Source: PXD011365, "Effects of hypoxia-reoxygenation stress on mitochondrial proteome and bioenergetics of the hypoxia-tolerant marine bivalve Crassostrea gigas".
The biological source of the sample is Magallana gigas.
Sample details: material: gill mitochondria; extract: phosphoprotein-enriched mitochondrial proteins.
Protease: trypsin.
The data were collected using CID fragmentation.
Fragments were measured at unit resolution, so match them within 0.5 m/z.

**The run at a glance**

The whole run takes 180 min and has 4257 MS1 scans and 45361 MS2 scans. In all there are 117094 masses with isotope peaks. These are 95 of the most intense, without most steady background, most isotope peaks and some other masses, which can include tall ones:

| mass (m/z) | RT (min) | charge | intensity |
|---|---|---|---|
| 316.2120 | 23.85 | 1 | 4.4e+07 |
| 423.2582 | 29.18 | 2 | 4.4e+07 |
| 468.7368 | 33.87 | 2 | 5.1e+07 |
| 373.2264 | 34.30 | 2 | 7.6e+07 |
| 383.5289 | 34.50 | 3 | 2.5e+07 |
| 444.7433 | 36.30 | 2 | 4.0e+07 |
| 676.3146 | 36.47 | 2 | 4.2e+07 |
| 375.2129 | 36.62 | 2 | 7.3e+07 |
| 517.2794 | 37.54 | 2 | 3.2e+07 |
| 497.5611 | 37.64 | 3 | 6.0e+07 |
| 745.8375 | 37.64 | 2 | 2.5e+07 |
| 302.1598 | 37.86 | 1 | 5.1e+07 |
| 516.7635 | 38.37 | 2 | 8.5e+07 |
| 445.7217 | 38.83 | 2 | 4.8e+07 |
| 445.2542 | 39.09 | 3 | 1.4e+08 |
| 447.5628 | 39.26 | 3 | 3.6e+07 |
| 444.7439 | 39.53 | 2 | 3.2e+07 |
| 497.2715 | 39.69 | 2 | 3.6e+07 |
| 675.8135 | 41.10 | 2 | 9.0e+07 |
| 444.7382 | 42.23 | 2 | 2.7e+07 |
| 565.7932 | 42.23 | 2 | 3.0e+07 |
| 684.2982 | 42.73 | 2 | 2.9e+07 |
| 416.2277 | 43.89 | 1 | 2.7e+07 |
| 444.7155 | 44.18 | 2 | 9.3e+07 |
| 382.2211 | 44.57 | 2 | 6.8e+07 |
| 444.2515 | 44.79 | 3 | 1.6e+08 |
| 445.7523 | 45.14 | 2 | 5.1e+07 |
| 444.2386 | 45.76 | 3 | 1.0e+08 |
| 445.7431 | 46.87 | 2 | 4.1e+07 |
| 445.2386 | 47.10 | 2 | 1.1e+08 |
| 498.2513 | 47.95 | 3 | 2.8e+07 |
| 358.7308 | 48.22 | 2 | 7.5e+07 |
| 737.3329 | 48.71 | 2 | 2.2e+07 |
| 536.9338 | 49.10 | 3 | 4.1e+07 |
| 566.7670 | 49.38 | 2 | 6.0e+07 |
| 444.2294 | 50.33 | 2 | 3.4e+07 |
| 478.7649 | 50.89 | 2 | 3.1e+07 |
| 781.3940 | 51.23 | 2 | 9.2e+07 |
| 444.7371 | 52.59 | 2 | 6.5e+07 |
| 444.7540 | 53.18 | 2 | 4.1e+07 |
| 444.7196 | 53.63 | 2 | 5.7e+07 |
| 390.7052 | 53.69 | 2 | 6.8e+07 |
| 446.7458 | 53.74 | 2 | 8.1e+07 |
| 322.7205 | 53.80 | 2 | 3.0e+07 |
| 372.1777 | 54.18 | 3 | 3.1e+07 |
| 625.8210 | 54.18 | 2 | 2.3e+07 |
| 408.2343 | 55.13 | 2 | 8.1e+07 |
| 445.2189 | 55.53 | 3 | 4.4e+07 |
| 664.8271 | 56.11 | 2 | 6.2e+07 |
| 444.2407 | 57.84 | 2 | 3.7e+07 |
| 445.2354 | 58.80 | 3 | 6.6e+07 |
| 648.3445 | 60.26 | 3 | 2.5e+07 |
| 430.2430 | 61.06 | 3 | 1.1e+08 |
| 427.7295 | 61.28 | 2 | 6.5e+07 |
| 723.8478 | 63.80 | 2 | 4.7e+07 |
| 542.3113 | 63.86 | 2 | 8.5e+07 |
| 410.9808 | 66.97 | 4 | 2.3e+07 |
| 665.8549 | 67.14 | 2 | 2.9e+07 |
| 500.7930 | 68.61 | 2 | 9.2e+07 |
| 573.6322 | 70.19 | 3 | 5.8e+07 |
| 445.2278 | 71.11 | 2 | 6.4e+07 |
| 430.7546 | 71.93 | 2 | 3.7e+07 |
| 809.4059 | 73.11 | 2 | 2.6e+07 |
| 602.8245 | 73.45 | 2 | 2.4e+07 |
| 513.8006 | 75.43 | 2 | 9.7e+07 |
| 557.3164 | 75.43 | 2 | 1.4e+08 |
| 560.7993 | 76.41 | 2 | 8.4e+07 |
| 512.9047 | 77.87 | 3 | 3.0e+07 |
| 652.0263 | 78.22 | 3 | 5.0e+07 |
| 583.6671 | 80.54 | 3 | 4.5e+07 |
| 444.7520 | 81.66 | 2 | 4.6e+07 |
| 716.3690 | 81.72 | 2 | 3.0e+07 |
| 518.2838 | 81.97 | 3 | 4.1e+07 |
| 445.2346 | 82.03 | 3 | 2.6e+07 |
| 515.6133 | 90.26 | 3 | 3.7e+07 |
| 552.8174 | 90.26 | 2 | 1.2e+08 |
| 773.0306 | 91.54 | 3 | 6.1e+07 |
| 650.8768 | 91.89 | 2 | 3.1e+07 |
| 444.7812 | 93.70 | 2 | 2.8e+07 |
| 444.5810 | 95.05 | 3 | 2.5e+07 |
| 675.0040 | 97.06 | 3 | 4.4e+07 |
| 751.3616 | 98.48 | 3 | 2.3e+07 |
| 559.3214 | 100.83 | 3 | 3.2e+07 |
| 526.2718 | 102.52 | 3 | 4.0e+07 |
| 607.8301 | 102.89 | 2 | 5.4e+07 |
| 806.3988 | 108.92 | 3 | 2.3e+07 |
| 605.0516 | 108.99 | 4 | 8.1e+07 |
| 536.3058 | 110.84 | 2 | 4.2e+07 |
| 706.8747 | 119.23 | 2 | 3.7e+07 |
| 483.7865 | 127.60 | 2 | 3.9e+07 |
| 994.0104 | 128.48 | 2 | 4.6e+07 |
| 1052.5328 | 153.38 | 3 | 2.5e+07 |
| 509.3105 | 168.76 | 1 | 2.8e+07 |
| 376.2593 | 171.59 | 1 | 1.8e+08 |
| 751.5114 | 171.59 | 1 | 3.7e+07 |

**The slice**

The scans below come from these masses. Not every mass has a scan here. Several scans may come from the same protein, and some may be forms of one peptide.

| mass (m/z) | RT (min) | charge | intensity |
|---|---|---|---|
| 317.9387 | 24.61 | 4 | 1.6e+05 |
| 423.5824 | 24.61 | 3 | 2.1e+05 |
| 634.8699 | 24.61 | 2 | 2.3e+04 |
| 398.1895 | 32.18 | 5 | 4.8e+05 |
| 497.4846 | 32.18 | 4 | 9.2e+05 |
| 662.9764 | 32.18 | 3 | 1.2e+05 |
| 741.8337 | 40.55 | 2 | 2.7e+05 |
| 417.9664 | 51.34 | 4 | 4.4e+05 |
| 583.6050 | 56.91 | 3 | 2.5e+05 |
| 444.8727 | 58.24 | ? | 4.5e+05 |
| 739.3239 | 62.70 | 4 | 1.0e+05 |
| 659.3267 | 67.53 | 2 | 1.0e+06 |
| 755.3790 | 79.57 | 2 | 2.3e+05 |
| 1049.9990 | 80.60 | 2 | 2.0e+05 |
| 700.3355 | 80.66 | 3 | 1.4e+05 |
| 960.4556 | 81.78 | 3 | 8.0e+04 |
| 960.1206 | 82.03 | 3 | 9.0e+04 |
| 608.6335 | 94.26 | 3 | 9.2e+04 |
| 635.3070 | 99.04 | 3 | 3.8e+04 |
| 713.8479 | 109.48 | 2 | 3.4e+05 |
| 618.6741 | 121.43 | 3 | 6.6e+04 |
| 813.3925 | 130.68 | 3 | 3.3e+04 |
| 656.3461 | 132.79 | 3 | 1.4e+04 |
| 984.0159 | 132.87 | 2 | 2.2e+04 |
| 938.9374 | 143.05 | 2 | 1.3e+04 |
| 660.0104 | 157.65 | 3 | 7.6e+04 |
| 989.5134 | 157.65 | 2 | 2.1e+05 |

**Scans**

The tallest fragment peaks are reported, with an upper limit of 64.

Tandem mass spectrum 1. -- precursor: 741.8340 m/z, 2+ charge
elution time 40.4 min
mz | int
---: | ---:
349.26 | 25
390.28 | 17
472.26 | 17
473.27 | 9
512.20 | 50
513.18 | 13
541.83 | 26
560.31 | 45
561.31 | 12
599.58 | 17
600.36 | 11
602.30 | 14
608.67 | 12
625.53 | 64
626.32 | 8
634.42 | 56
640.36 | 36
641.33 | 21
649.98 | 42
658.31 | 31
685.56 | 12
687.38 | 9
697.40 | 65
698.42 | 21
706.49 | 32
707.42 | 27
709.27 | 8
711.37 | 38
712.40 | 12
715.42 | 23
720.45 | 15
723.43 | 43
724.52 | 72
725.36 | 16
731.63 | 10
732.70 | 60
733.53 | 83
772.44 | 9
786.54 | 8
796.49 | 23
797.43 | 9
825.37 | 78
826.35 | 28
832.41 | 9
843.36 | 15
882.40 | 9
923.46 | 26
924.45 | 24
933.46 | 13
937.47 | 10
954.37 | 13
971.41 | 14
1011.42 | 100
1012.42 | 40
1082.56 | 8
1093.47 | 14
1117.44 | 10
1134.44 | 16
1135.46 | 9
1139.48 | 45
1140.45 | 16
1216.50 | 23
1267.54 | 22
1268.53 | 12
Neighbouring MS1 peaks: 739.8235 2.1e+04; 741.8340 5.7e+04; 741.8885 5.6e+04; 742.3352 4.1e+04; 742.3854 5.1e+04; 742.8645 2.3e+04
Matched peaks:
349.26	y3 +SDK
512.20	y4 +Y
640.36	y5 +Q
711.37	y6 +A
825.37	y7 +N
1011.42	y8 +W
1139.48	y9 +Q
1267.54	y10 +Q
634.42	y10^2
472.26	b4
658.31	b5 +W
772.44	b6 +N
843.36	b7 +A
971.41	b8 +Q
1134.44	b9 +Y
954.37	b8-17
1117.44	b9-17
732.70	parent-18^2
513.18	y4+i
712.40	y6+i
1012.42	y8+i
1135.46	b9+i
1140.45	y9+i
1268.53	y10+i
Proposed sequence: SQQQWNAQYSDK
Est. probability: 99%
Alternatives: n/a
From: SEA domain-containing protein (CGI_10016403, K1PK89, Magallana gigas)

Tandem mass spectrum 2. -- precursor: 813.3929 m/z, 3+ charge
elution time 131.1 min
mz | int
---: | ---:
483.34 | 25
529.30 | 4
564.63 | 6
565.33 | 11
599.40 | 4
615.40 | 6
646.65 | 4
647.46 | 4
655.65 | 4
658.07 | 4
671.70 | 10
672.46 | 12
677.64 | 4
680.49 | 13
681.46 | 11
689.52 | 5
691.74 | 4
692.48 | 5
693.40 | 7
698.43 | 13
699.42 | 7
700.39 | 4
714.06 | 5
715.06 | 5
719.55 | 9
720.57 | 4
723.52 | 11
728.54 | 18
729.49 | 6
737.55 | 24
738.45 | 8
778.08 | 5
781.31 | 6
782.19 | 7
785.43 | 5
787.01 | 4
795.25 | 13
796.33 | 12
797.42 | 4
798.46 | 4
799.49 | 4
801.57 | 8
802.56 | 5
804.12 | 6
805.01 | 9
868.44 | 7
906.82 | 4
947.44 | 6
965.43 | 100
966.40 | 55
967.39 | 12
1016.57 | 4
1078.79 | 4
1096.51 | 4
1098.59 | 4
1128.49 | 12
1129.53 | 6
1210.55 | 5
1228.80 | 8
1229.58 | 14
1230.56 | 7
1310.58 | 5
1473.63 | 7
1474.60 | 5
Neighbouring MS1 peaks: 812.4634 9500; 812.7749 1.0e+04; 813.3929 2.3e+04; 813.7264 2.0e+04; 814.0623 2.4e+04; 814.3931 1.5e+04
Matched peaks: -
Proposed sequence: unknown

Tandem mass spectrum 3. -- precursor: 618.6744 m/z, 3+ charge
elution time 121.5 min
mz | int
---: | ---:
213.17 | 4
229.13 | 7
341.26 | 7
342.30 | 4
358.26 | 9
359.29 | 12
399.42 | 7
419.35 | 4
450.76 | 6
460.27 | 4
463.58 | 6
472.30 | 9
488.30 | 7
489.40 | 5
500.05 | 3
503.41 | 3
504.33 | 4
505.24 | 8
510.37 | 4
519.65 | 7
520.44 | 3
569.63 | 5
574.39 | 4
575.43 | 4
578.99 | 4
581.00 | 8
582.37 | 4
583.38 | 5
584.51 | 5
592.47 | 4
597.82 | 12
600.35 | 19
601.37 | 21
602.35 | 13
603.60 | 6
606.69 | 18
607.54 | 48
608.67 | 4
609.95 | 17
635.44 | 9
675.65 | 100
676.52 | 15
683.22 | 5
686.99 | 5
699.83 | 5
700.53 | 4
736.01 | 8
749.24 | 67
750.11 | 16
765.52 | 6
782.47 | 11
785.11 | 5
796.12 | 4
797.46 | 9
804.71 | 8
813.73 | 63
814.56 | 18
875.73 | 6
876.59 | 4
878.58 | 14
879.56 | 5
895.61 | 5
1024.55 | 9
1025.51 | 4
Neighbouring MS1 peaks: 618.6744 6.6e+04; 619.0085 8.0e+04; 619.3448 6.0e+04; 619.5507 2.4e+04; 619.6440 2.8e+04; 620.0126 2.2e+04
Matched peaks:
700.53	y6
797.46	y7 +P
463.58	y8^2 +K
675.65	y12^2
749.24	y13^2 +F
813.73	y14^2 +E
229.13	b2 +NN
358.26	b3 +E
505.24	b4 +F
359.29	b6^2 +PD
606.69	b11^2
Proposed sequence: NNEFPDVLKPGEILLR
Est. probability: 99%
Alternatives: n/a
From: PROP1-like PPR domain-containing protein (A0A8W8ISR4, Magallana gigas)

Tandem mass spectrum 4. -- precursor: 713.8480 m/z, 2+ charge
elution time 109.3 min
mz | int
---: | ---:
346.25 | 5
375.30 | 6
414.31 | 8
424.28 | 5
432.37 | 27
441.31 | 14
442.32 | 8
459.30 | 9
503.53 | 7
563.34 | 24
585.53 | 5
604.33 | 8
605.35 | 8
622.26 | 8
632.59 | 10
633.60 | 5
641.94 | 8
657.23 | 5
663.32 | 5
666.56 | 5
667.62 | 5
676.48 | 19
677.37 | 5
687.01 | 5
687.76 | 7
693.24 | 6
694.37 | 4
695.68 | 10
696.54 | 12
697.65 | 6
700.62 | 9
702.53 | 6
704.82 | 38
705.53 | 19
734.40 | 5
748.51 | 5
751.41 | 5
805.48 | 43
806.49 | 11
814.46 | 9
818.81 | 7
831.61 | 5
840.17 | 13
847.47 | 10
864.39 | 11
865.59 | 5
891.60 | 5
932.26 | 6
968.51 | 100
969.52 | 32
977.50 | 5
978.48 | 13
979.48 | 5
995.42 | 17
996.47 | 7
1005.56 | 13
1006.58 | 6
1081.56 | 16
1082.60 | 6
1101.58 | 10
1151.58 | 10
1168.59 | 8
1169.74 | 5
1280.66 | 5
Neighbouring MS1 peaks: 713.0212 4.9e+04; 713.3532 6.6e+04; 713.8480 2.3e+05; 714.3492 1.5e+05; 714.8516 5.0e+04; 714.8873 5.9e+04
Matched peaks:
375.30	y3 +VEK
432.37	y4 +G
563.34	y5 +M
676.48	y6 +L
805.48	y7 +E
968.51	y8 +Y
1081.56	y9 +L
1168.59	y10 +S
641.94	y11^2 +N
346.25	b4
459.30	b5 +L
622.26	b6 +Y
751.41	b7 +E
864.39	b8 +L
995.42	b9 +M
1151.58	b11 +GV
1280.66	b12 +E
414.31	y4-18
441.31	b5-18
604.33	b6-18
734.40	b7-17
847.47	b8-17
977.50	b9-18
978.48	b9-17
704.82	parent-18^2
677.37	y6+i
806.49	y7+i
969.52	y8+i
979.48	b9-17+i
996.47	b9+i
1082.60	y9+i
1169.74	y10+i
Proposed sequence: SGNSLYELMGVEK
Est. probability: 99%
Alternatives: n/a
From: J domain-containing protein (A0A8W8NBQ2, Magallana gigas)

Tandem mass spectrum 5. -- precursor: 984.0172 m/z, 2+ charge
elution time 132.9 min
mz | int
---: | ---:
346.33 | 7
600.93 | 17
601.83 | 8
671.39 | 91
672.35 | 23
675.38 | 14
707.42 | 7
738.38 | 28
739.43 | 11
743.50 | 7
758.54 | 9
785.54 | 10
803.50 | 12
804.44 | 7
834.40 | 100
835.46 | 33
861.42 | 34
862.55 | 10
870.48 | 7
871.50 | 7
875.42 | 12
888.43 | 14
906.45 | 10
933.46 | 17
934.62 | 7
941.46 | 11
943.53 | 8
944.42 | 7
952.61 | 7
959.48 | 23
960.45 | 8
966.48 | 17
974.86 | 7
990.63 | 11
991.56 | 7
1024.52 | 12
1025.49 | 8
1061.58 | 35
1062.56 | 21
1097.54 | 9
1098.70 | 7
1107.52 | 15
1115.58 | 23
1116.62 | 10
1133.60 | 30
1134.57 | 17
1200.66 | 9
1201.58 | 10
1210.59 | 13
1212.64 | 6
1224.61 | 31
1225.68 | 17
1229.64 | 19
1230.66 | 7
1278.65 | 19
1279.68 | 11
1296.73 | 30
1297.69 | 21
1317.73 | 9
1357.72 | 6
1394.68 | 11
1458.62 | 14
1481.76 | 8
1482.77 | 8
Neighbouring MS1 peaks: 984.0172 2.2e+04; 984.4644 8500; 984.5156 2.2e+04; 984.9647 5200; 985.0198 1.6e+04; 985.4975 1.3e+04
Matched peaks:
346.33	y3 +NGR
671.39	y6 +PLD
834.40	y7 +Y
933.46	y8 +V
990.63	y9 +G
1061.58	y10 +A
1224.61	y11 +Y
1394.68	y13 +GL
1481.76	y14 +S
743.50	b8
906.45	b9 +Y
1133.60	b12 +AGV
1296.73	b13 +Y
888.43	b9-18
959.48	b10-18
1115.58	b12-18
1278.65	b13-18
672.35	y6+i
835.46	y7+i
934.62	y8+i
960.45	b10-18+i
991.56	y9+i
1062.56	y10+i
1116.62	b12-18+i
1134.57	b12+i
1225.68	y11+i
1279.68	b13-18+i
1297.69	b13+i
1482.77	y14+i
Proposed sequence: ASTILSGLYAGVYPLDNGR
Est. probability: 99%
Alternatives: n/a
From: Metabotropic glutamate receptor 3 (CGI_10001665, K1RWX7, Magallana gigas)

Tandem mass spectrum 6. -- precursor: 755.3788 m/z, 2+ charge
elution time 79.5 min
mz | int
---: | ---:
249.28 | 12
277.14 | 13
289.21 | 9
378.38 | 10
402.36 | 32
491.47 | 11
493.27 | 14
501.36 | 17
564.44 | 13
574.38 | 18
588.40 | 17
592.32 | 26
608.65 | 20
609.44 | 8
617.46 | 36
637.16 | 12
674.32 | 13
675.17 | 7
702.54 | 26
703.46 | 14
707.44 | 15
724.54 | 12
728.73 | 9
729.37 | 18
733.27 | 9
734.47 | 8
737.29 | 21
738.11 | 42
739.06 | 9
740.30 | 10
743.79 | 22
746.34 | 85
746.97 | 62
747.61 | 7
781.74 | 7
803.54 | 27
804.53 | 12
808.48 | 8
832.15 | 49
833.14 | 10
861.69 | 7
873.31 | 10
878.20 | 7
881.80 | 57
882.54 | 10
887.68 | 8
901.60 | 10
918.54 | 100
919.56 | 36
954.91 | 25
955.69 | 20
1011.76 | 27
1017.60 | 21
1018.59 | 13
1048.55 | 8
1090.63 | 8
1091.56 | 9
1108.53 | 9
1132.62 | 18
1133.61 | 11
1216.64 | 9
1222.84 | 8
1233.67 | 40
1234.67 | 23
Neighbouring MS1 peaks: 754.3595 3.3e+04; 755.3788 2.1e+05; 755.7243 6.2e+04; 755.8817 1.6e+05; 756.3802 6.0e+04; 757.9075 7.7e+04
Matched peaks:
289.21	y2 +NR
402.36	y3 +I
501.36	y4 +V
588.40	y5 +S
702.54	y6 +N
803.54	y7 +T
918.54	y8 +D
1017.60	y9 +V
1132.62	y10 +D
1233.67	y11 +T
617.46	y11^2
277.14	b2 +YL
378.38	b3 +T
493.27	b4 +D
592.32	b5 +V
707.44	b6 +D
808.48	b7 +T
1108.53	b10 +NSV
1216.64	y11-17
574.38	b5-18
1090.63	b10-18
1091.56	b10-17
249.28	a2
564.44	a5
746.34	parent-18^2
703.46	y6+i
804.53	y7+i
919.56	y8+i
1018.59	y9+i
1133.61	y10+i
1234.67	y11+i
Proposed sequence: YLTDVDTNSVINR
Est. probability: 99%
Alternatives: n/a
From: Metabotropic glutamate receptor 3 (CGI_10001665, K1RWX7, Magallana gigas)

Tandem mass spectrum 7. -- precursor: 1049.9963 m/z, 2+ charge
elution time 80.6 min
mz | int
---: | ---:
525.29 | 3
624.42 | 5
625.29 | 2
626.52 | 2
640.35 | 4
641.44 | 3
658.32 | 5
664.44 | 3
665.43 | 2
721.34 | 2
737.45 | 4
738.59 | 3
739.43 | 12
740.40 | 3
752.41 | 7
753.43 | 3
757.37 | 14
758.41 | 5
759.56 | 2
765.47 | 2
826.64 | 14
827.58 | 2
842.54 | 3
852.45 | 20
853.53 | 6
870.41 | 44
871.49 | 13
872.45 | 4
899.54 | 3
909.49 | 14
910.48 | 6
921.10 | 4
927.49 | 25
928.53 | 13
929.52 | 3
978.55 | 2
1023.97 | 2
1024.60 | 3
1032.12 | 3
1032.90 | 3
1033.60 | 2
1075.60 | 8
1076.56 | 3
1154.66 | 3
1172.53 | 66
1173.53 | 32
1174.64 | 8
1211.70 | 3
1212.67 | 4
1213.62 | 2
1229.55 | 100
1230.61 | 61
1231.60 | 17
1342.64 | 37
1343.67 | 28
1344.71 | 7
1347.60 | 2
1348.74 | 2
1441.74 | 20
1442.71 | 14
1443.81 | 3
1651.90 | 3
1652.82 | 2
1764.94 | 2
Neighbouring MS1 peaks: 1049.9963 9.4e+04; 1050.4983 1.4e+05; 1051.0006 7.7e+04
Matched peaks:
752.41	y7
978.55	y9 +PE
1075.60	y10 +P
1172.53	y11 +P
1229.55	y12 +G
1342.64	y13 +L
1441.74	y14 +V
1651.90	y16 +PI
826.64	y16^2
658.32	b7
757.37	b8 +V
870.41	b9 +L
927.49	b10 +G
1024.60	b11 +P
1347.60	b14 +PPE
1764.94	b18
1154.66	y11-18
1211.70	y12-18
640.35	b7-18
739.43	b8-18
852.45	b9-18
909.49	b10-18
842.54	a9
899.54	a10
740.40	b8-18+i
753.43	y7+i
758.41	b8+i
853.53	b9-18+i
871.49	b9+i
928.53	b10+i
1076.56	y10+i
1173.53	y11+i
1230.61	y12+i
1343.67	y13+i
1348.74	b14+i
1442.71	y14+i
1652.82	y16+i
Proposed sequence: MGGDSPIVLGPPPESSNESTK
Est. probability: 99%
Alternatives: n/a
From: J domain-containing protein (A0A8W8NBQ2, Magallana gigas)

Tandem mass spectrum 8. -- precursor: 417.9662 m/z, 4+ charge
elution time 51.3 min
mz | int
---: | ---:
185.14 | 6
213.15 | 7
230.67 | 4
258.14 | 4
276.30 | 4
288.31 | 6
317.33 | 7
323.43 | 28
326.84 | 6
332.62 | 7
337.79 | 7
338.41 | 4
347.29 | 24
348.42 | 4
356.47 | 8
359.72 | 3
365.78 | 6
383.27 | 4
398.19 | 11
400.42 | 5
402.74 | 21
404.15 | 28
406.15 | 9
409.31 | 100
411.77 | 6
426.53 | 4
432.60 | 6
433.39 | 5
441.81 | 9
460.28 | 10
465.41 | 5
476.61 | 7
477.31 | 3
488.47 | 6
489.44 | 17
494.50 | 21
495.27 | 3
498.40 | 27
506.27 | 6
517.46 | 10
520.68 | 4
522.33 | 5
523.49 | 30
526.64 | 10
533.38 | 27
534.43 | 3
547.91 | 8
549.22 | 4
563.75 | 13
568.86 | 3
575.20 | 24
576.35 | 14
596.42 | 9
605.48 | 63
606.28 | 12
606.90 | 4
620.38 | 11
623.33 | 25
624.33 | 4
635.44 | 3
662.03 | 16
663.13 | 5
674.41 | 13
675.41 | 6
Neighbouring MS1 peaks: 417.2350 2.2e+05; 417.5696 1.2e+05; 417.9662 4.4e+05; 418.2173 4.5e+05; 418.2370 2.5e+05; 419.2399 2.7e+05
Matched peaks:
347.29	y3 +AEK
460.28	y4 +L
575.20	y5 +D
674.41	y6 +V
494.50	y13^3
523.49	y14^3 +S
398.19	b7^2
498.40	b9^2 +SI
547.91	b10^2 +V
605.48	b11^2 +D
662.03	b12^2 +L
489.44	b9-18^2
596.42	b11-18^2
404.15	b11^3 or a4
441.81	b8^2 or b12^3
675.41	y6+i
Proposed sequence: TSDKPEHSIVDLAEK
Est. probability: 99%
Alternatives: n/a
From: UspA domain-containing protein (A0A8W8LZT0, Magallana gigas)

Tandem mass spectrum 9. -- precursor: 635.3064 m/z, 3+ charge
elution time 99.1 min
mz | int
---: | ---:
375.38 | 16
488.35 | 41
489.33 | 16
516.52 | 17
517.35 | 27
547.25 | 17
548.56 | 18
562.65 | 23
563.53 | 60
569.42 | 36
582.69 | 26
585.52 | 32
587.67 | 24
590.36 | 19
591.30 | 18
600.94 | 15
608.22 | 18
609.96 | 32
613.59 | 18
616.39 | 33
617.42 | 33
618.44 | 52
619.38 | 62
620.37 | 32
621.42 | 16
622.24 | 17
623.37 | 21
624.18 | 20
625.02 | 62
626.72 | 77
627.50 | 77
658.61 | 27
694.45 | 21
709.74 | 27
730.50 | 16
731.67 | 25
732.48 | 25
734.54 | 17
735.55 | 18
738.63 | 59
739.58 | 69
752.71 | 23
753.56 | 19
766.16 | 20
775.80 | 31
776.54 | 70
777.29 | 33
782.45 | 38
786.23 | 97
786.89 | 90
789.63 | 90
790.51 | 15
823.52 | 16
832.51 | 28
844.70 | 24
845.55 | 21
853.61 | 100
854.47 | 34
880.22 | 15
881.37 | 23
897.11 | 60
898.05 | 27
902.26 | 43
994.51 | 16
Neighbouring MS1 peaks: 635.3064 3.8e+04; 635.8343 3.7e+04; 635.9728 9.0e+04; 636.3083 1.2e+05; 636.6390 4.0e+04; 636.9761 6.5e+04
Matched peaks: -
Proposed sequence: unidentified

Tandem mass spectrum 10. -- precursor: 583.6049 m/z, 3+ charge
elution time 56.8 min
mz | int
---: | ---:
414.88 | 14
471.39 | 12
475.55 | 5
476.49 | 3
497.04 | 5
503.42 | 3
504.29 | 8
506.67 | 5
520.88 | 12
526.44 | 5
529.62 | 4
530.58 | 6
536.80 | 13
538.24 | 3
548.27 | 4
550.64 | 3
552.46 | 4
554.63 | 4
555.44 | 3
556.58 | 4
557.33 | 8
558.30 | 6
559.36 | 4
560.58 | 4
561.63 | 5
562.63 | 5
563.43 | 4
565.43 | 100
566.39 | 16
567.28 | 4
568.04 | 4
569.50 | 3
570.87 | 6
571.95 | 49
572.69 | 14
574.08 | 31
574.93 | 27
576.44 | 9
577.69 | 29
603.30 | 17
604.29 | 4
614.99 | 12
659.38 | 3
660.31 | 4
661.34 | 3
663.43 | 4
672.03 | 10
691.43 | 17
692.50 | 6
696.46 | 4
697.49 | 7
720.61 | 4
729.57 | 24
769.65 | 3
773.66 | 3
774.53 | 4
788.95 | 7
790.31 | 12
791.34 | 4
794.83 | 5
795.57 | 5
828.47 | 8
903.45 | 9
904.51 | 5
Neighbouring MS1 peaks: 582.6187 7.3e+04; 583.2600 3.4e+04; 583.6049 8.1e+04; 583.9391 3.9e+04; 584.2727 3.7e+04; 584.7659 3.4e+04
Matched peaks:
576.44	y5
691.43	y6 +D
828.47	y7 +H
414.88	y7^2
471.39	y8^2 +L
536.80	y9^2 +M
565.43	y10^2 +G
614.99	y11^2 +V
672.03	y12^2 +N
504.29	b4-17
603.30	b5-17
790.31	b7-18
903.45	b8-18
520.88	b9-18^2
729.57	y13^2 or b13-18^2
577.69	parent-18^3
604.29	b5-17+i
692.50	y6+i
791.34	b7-18+i
904.51	b8-18+i
Proposed sequence: QYDNVGMLHDTNSVR
Est. probability: 99%
Alternatives: n/a
From: Metabotropic glutamate receptor 3 (CGI_10001665, K1RWX7, Magallana gigas)

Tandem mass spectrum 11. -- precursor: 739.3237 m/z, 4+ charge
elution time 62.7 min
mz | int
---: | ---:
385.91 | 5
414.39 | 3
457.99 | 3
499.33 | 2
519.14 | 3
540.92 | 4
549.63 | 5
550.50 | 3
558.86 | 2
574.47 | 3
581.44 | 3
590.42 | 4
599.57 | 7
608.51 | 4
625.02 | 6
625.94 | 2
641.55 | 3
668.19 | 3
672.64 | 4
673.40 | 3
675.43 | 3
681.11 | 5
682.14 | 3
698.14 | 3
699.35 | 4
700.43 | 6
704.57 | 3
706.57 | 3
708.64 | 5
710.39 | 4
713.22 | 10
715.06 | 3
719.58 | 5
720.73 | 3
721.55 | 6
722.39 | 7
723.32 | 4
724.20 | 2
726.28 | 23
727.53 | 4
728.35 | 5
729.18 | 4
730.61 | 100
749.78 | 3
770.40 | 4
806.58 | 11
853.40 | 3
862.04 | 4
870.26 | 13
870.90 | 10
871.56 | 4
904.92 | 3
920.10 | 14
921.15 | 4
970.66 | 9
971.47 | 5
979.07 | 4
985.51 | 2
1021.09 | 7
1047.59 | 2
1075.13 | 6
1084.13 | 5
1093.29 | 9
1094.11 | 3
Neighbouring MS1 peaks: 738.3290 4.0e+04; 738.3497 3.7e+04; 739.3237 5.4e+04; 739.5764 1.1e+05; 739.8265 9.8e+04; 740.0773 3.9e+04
Matched peaks:
806.58	y15^2
870.26	y16^2 +Q
920.10	y17^2 +V
970.66	y18^2 +T
1093.29	y21^2 +GST
699.35	b6
770.40	b7 +A
Proposed sequence: SRPENDAGSTTVQEFSTASHGSGMDETR
Est. probability: 99%
Alternatives: n/a
From: Alpha2 adrenergic receptor (A0AAU8L217, Magallana gigas)

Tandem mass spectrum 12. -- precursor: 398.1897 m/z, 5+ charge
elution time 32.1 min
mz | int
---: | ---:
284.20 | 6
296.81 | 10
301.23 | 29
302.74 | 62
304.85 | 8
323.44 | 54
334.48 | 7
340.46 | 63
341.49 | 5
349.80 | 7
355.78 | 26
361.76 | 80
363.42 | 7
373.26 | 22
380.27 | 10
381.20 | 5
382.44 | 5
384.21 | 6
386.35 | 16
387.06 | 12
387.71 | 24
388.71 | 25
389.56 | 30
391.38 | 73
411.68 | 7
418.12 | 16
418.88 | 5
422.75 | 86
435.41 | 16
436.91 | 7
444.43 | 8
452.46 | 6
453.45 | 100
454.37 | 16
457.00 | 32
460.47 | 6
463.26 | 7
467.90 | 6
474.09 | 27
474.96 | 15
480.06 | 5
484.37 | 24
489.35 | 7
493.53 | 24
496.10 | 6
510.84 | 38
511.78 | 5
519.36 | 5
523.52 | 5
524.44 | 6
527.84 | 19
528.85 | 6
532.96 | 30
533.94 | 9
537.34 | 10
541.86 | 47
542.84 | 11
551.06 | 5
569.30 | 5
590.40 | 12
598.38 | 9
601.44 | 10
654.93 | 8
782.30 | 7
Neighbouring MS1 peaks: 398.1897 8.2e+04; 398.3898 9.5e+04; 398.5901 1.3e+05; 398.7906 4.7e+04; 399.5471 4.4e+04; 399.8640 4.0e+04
Matched peaks:
537.34	y4
340.46	y6^2 +AA
453.45	y8^2 +PE
302.74	y8^3
510.84	y9^2 +D
301.23	b2 +YH
323.44	b8^3
541.86	b9^2 +D
361.76	b9^3
654.93	b11^2 +PE
519.36	y4-18
380.27	b3-18
532.96	b9-18^2
484.37	b8^2 or b13^3
590.40	b10^2 or y5-18
Proposed sequence: YHPDKNPDDPEAADKFK
Est. probability: 99%
Alternatives: n/a
From: J domain-containing protein (A0A8W8NBQ2, Magallana gigas)

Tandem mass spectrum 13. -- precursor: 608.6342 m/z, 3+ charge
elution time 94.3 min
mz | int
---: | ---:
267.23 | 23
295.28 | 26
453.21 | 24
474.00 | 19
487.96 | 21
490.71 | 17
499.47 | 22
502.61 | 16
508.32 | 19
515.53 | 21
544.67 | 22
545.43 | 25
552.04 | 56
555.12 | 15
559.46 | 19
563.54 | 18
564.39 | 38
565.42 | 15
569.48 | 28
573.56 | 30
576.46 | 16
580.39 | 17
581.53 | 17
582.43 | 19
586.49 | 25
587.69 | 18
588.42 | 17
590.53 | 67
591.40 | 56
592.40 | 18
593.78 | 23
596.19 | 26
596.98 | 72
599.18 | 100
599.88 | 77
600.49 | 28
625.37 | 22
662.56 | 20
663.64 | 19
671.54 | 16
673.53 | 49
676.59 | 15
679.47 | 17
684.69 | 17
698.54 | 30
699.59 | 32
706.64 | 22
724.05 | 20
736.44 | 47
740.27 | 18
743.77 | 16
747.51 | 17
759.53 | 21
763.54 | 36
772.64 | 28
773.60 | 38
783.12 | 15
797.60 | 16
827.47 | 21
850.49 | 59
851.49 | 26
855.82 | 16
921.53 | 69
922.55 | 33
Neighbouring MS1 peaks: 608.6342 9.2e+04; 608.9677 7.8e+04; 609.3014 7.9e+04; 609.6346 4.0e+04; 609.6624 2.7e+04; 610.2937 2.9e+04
Matched peaks:
564.39	y5
679.47	y6 +D
736.44	y7 +G
850.49	y8 +N
499.47	y9^2 +F
569.48	b5
698.54	b6 +E
827.47	b7 +E
487.96	b8^2 +F
573.56	b10^2 +NG
565.42	y5+i
851.49	y8+i
Proposed sequence: LKDVLEEFNGDGC(+57.02)LSK
Est. probability: 95%
Alternatives: n/a
From: Diacylglycerol kinase (A0A8W8NDS3, Magallana gigas)

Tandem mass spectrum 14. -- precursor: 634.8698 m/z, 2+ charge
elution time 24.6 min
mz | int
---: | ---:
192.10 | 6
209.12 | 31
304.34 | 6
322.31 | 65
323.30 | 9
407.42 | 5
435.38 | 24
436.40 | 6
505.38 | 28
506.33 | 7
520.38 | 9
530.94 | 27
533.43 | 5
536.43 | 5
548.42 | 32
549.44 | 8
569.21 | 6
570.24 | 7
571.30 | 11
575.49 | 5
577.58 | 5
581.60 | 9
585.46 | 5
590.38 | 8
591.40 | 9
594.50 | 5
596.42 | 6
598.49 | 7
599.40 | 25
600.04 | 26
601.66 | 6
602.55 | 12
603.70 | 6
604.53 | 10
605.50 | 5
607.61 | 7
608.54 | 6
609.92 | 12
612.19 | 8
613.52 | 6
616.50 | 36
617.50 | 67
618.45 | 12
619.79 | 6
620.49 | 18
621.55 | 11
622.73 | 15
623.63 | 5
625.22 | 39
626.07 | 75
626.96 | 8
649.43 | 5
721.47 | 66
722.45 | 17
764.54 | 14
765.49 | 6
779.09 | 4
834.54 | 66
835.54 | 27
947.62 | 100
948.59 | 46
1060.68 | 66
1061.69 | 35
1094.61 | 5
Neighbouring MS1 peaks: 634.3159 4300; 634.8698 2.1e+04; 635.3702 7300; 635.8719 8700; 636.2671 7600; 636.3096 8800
Matched peaks:
505.38	y4
620.49	y5 +D
721.47	y6 +T
834.54	y7 +L
947.62	y8 +I
1060.68	y9 +I
530.94	y9^2
599.40	y10^2 +H
209.12	b2 +AH
322.31	b3 +I
435.38	b4 +I
548.42	b5 +L
649.43	b6 +T
764.54	b7 +D
1094.61	b10 +TTK
590.38	y10-18^2
192.10	b2-17
304.34	b3-18
407.42	a4
520.38	a5
626.07	parent-18^2
436.40	b4+i
506.33	y4+i
549.44	b5+i
722.45	y6+i
765.49	b7+i
835.54	y7+i
948.59	y8+i
1061.69	y9+i
Proposed sequence: AHIILTDTTKR
Est. probability: 99%
Alternatives: n/a
From: J domain-containing protein (A0A8W8NBQ2, Magallana gigas)

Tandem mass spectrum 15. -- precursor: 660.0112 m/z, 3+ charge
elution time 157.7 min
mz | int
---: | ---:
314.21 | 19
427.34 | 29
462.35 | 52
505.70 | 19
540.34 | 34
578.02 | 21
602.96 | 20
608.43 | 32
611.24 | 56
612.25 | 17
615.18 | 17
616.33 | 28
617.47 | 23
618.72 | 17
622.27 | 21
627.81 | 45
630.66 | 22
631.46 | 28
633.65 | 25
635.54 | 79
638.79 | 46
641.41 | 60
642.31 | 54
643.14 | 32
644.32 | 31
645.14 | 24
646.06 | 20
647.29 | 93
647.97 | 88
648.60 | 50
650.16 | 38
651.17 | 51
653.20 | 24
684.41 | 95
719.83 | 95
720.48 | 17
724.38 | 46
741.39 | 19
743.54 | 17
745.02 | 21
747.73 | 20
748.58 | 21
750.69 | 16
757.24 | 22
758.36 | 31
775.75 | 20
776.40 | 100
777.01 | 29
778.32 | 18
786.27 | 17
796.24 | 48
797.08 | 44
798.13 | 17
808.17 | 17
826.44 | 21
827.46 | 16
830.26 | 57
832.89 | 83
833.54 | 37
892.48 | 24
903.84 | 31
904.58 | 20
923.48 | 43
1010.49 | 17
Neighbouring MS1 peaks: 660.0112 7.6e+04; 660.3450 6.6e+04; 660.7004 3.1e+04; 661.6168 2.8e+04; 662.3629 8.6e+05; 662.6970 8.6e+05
Matched peaks:
608.43	y5
826.44	y7 +FA
923.48	y8 +P
1010.49	y9 +S
505.70	y9^2
627.81	y11^2 +DE
684.41	y12^2 +I
719.83	y13^2 +A
776.40	y14^2 +I
832.89	y15^2 +L
314.21	b3 +(+42.01)-ATV
427.34	b4 +L
540.34	b5 +I
611.24	b6 +A
724.38	b7 +I
650.16	b12^2
750.69	b14^2 +AE
741.39	b14-18^2
612.25	b6+i
Proposed sequence: (+42.01)-ATVLIAIDESPFAENAFK
Est. probability: 99%
Alternatives: n/a
From: UspA domain-containing protein (A0A8W8LZT0, Magallana gigas)

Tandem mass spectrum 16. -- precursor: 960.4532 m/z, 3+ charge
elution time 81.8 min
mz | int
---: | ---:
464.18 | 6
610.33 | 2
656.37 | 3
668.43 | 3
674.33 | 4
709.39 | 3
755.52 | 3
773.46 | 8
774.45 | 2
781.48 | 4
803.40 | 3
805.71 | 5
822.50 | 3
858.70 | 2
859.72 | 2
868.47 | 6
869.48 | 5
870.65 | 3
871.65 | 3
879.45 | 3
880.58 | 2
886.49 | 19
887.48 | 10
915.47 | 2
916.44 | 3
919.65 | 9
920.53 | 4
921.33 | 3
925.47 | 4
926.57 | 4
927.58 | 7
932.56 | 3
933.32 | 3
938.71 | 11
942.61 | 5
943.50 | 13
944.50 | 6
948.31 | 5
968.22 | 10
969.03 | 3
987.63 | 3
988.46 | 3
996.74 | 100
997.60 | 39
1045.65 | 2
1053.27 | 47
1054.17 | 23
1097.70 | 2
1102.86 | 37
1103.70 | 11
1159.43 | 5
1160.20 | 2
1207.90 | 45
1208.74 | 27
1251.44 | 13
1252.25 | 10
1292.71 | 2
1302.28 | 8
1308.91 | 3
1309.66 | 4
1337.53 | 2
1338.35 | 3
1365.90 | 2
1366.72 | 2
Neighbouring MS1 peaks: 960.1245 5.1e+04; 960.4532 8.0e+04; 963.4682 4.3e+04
Matched peaks:
668.43	y5
781.48	y6 +L
968.22	y17^2
996.74	y18^2 +G
1053.27	y19^2 +L
1102.86	y20^2 +V
1207.90	y22^2 +PI
1251.44	y23^2 +S
464.18	b5
674.33	b7 +PI
773.46	b8 +V
886.49	b9 +L
943.50	b10 +G
1302.28	b25^2
656.37	b7-18
868.47	b9-18
925.47	b10-18
774.45	b8+i
887.48	b9+i
944.50	b10+i
Proposed sequence: M(+15.99)GGDSPIVLGPPPESSN(+0.98)ESTKLNYDEK selected as M+1
Est. probability: 60%
Alternatives: M(+15.99)GGDSPIVLGPPPESSNESTKLNYDEK selected as M+2 (confidence 25%); something unlisted (confidence 15%)
The 1 Da shift has two readings: isotope or deamidation.
From: J domain-containing protein (A0A8W8NBQ2, Magallana gigas)

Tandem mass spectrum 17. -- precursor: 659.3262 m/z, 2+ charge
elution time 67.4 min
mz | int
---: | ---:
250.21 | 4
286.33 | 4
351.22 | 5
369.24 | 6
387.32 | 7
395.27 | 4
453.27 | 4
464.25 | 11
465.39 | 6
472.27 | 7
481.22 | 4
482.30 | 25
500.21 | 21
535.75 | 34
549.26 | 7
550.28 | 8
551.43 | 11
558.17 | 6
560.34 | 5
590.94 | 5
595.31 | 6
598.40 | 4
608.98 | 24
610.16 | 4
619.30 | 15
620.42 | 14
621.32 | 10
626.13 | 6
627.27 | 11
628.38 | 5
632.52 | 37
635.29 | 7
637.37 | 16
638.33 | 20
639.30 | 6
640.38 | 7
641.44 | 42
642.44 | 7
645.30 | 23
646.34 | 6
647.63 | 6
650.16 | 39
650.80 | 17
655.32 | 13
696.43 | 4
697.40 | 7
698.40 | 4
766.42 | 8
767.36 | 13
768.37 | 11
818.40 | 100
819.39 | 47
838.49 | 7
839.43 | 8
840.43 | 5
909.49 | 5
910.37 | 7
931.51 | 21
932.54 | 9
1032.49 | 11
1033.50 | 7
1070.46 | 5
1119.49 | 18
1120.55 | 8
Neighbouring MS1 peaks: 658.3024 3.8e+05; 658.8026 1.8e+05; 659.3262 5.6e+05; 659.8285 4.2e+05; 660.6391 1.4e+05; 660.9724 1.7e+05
Matched peaks:
395.27	y3 +GYR
558.17	y4 +Y
655.32	y5 +P
818.40	y6 +Y
931.51	y7 +L
1032.49	y8 +T
1119.49	y9 +S
560.34	y9^2
608.98	y10^2 +P
387.32	b4
500.21	b5 +L
638.33	y5-17
551.43	y9-18^2
369.24	b4-18
482.30	b5-18
645.30	b6-18
472.27	a5
635.29	a6
650.16	parent-18^2
639.30	y5-17+i
646.34	b6-18+i
819.39	y6+i
932.54	y7+i
1033.50	y8+i
1120.55	y9+i
Proposed sequence: TPSTLYPYGYR
Est. probability: 99%
Alternatives: n/a
From: SEA domain-containing protein (CGI_10016403, K1PK89, Magallana gigas)

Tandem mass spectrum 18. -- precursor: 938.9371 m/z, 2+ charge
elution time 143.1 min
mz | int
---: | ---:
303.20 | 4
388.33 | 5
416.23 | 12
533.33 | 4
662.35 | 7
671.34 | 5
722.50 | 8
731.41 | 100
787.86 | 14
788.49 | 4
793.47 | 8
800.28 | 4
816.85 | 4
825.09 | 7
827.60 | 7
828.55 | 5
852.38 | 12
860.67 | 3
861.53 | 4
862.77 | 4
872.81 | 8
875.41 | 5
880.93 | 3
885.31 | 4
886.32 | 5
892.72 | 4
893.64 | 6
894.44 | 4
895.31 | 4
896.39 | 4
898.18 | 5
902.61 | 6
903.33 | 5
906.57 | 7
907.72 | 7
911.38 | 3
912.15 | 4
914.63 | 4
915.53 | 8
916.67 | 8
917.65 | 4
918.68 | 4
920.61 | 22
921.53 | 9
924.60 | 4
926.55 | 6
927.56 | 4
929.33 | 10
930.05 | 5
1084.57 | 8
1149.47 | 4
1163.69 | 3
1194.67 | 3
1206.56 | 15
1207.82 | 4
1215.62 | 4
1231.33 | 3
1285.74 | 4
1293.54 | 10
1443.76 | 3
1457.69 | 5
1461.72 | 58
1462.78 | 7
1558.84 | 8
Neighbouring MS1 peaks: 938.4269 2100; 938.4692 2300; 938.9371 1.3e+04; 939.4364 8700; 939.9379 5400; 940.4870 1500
Matched peaks:
533.33	y5
662.35	y6 +E
793.47	y7 +M
906.57	y8 +I
1206.56	y11 +GDQ
1293.54	y12 +S
1461.72	y14 +PA
731.41	y14^2
787.86	y15^2 +I
852.38	y16^2 +E
303.20	b2 +(+42.01)-ME
416.23	b3 +I
671.34	b6 +PAS
1084.57	b10
1215.62	b11 +M
1457.69	b13 +EL
1558.84	b14 +T
1443.76	y14-18
722.50	y14-18^2
388.33	a3
930.05	parent-18^2
1462.78	y14+i
Proposed sequence: (+42.01)-MEIPASGDQIMELTGDK
Est. probability: 99%
Alternatives: n/a
From: Mitochondrial import receptor subunit TOM22 homolog (A0A8W8M4Y0, Magallana gigas)

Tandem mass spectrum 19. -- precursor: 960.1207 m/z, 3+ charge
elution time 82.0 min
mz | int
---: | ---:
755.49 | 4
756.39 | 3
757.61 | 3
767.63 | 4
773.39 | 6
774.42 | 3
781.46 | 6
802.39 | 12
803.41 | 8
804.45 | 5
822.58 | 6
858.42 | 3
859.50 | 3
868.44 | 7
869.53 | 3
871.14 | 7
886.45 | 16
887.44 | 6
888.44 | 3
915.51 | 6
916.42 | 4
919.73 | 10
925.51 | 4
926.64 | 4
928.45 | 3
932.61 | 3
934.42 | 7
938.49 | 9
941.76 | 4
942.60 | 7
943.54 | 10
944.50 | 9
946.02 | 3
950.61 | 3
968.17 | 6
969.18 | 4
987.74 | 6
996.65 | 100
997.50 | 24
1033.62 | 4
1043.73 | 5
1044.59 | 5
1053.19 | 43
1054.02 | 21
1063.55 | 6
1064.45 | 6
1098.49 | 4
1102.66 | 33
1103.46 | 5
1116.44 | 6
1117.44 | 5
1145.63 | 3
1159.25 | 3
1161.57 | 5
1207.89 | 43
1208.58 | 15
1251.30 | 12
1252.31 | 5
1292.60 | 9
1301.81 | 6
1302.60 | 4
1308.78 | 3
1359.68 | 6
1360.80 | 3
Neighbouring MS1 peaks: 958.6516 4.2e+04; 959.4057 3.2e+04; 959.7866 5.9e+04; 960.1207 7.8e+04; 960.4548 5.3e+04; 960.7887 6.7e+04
Matched peaks:
781.46	y6
919.73	y16^2
996.65	y18^2 +GP
1053.19	y19^2 +L
1102.66	y20^2 +V
1207.89	y22^2 +PI
1251.30	y23^2 +S
773.39	b8
886.45	b9 +L
943.54	b10 +G
1208.58	y10-18
1292.60	b25-18^2
774.42	b8+i
887.44	b9+i
Proposed sequence: M(+15.99)GGDSPIVLGPPPESSNESTKLNYDEK selected as M+1
Est. probability: 99%
Alternatives: n/a
From: J domain-containing protein (A0A8W8NBQ2, Magallana gigas)

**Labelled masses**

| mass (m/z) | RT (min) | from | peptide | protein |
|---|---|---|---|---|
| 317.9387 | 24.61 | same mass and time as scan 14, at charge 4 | AHIILTDTTKR | J domain-containing protein (A0A8W8NBQ2) |
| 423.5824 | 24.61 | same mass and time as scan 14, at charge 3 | AHIILTDTTKR | J domain-containing protein (A0A8W8NBQ2) |
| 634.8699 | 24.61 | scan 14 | AHIILTDTTKR | J domain-containing protein (A0A8W8NBQ2) |
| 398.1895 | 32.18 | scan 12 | YHPDKNPDDPEAADKFK | J domain-containing protein (A0A8W8NBQ2) |
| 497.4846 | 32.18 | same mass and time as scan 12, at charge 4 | YHPDKNPDDPEAADKFK | J domain-containing protein (A0A8W8NBQ2) |
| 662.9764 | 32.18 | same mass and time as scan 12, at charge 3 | YHPDKNPDDPEAADKFK | J domain-containing protein (A0A8W8NBQ2) |
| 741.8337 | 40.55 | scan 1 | SQQQWNAQYSDK | SEA domain-containing protein (K1PK89) |
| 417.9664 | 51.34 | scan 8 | TSDKPEHSIVDLAEK | UspA domain-containing protein (A0A8W8LZT0) |
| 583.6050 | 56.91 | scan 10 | QYDNVGMLHDTNSVR | Metabotropic glutamate receptor 3 (K1RWX7) |
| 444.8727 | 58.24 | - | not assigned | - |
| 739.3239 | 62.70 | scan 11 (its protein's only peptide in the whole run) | SRPENDAGSTTVQEFSTASHGSGMDETR | Alpha2 adrenergic receptor (A0AAU8L217) (rests on one peptide) |
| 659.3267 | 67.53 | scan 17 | TPSTLYPYGYR | SEA domain-containing protein (K1PK89) |
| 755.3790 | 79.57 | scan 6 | YLTDVDTNSVINR | Metabotropic glutamate receptor 3 (K1RWX7) |
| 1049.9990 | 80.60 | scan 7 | MGGDSPIVLGPPPESSNESTK | J domain-containing protein (A0A8W8NBQ2) |
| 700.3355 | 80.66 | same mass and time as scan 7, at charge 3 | MGGDSPIVLGPPPESSNESTK | J domain-containing protein (A0A8W8NBQ2) |
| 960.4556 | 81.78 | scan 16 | M(+15.99)GGDSPIVLGPPPESSN(+0.98)ESTKLNYDEK selected as M+1 (uncertain) | J domain-containing protein (A0A8W8NBQ2) |
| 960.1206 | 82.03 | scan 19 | M(+15.99)GGDSPIVLGPPPESSNESTKLNYDEK selected as M+1 | J domain-containing protein (A0A8W8NBQ2) |
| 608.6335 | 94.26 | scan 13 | LKDVLEEFNGDGC(+57.02)LSK | Diacylglycerol kinase (A0A8W8NDS3) |
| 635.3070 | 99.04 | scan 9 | not assigned | - |
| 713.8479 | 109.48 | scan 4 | SGNSLYELMGVEK | J domain-containing protein (A0A8W8NBQ2) |
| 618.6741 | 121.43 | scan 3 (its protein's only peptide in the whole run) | NNEFPDVLKPGEILLR | PROP1-like PPR domain-containing protein (A0A8W8ISR4) (rests on one peptide) |
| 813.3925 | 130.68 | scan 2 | not assigned | - |
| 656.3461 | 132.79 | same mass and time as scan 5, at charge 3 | ASTILSGLYAGVYPLDNGR | Metabotropic glutamate receptor 3 (K1RWX7) |
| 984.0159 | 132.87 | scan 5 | ASTILSGLYAGVYPLDNGR | Metabotropic glutamate receptor 3 (K1RWX7) |
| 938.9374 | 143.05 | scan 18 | (+42.01)-MEIPASGDQIMELTGDK | Mitochondrial import receptor subunit TOM22 homolog (A0A8W8M4Y0) |
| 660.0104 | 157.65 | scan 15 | (+42.01)-ATVLIAIDESPFAENAFK | UspA domain-containing protein (A0A8W8LZT0) |
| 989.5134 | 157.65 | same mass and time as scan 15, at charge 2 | (+42.01)-ATVLIAIDESPFAENAFK | UspA domain-containing protein (A0A8W8LZT0) |

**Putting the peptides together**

- Scans 1 and 17: 2 peptides of SEA domain-containing protein (CGI_10016403, K1PK89, Magallana gigas). These scans cover residues 49-59 and 129-140 of its 387 residues.
- Scans 4, 7, 12, 14, 16 and 19: 5 peptides of J domain-containing protein (A0A8W8NBQ2, Magallana gigas). These scans cover residues 10-22, 40-56, 61-71 and 170-196 of its 230 residues.
- Scans 5, 6 and 10: 3 peptides of Metabotropic glutamate receptor 3 (CGI_10001665, K1RWX7, Magallana gigas). These scans cover residues 1112-1130, 1419-1431 and 2816-2830 of its 2847 residues.
- Scans 8 and 15: 2 peptides of UspA domain-containing protein (A0A8W8LZT0, Magallana gigas). These scans cover residues 2-19 and 87-101 of its 177 residues.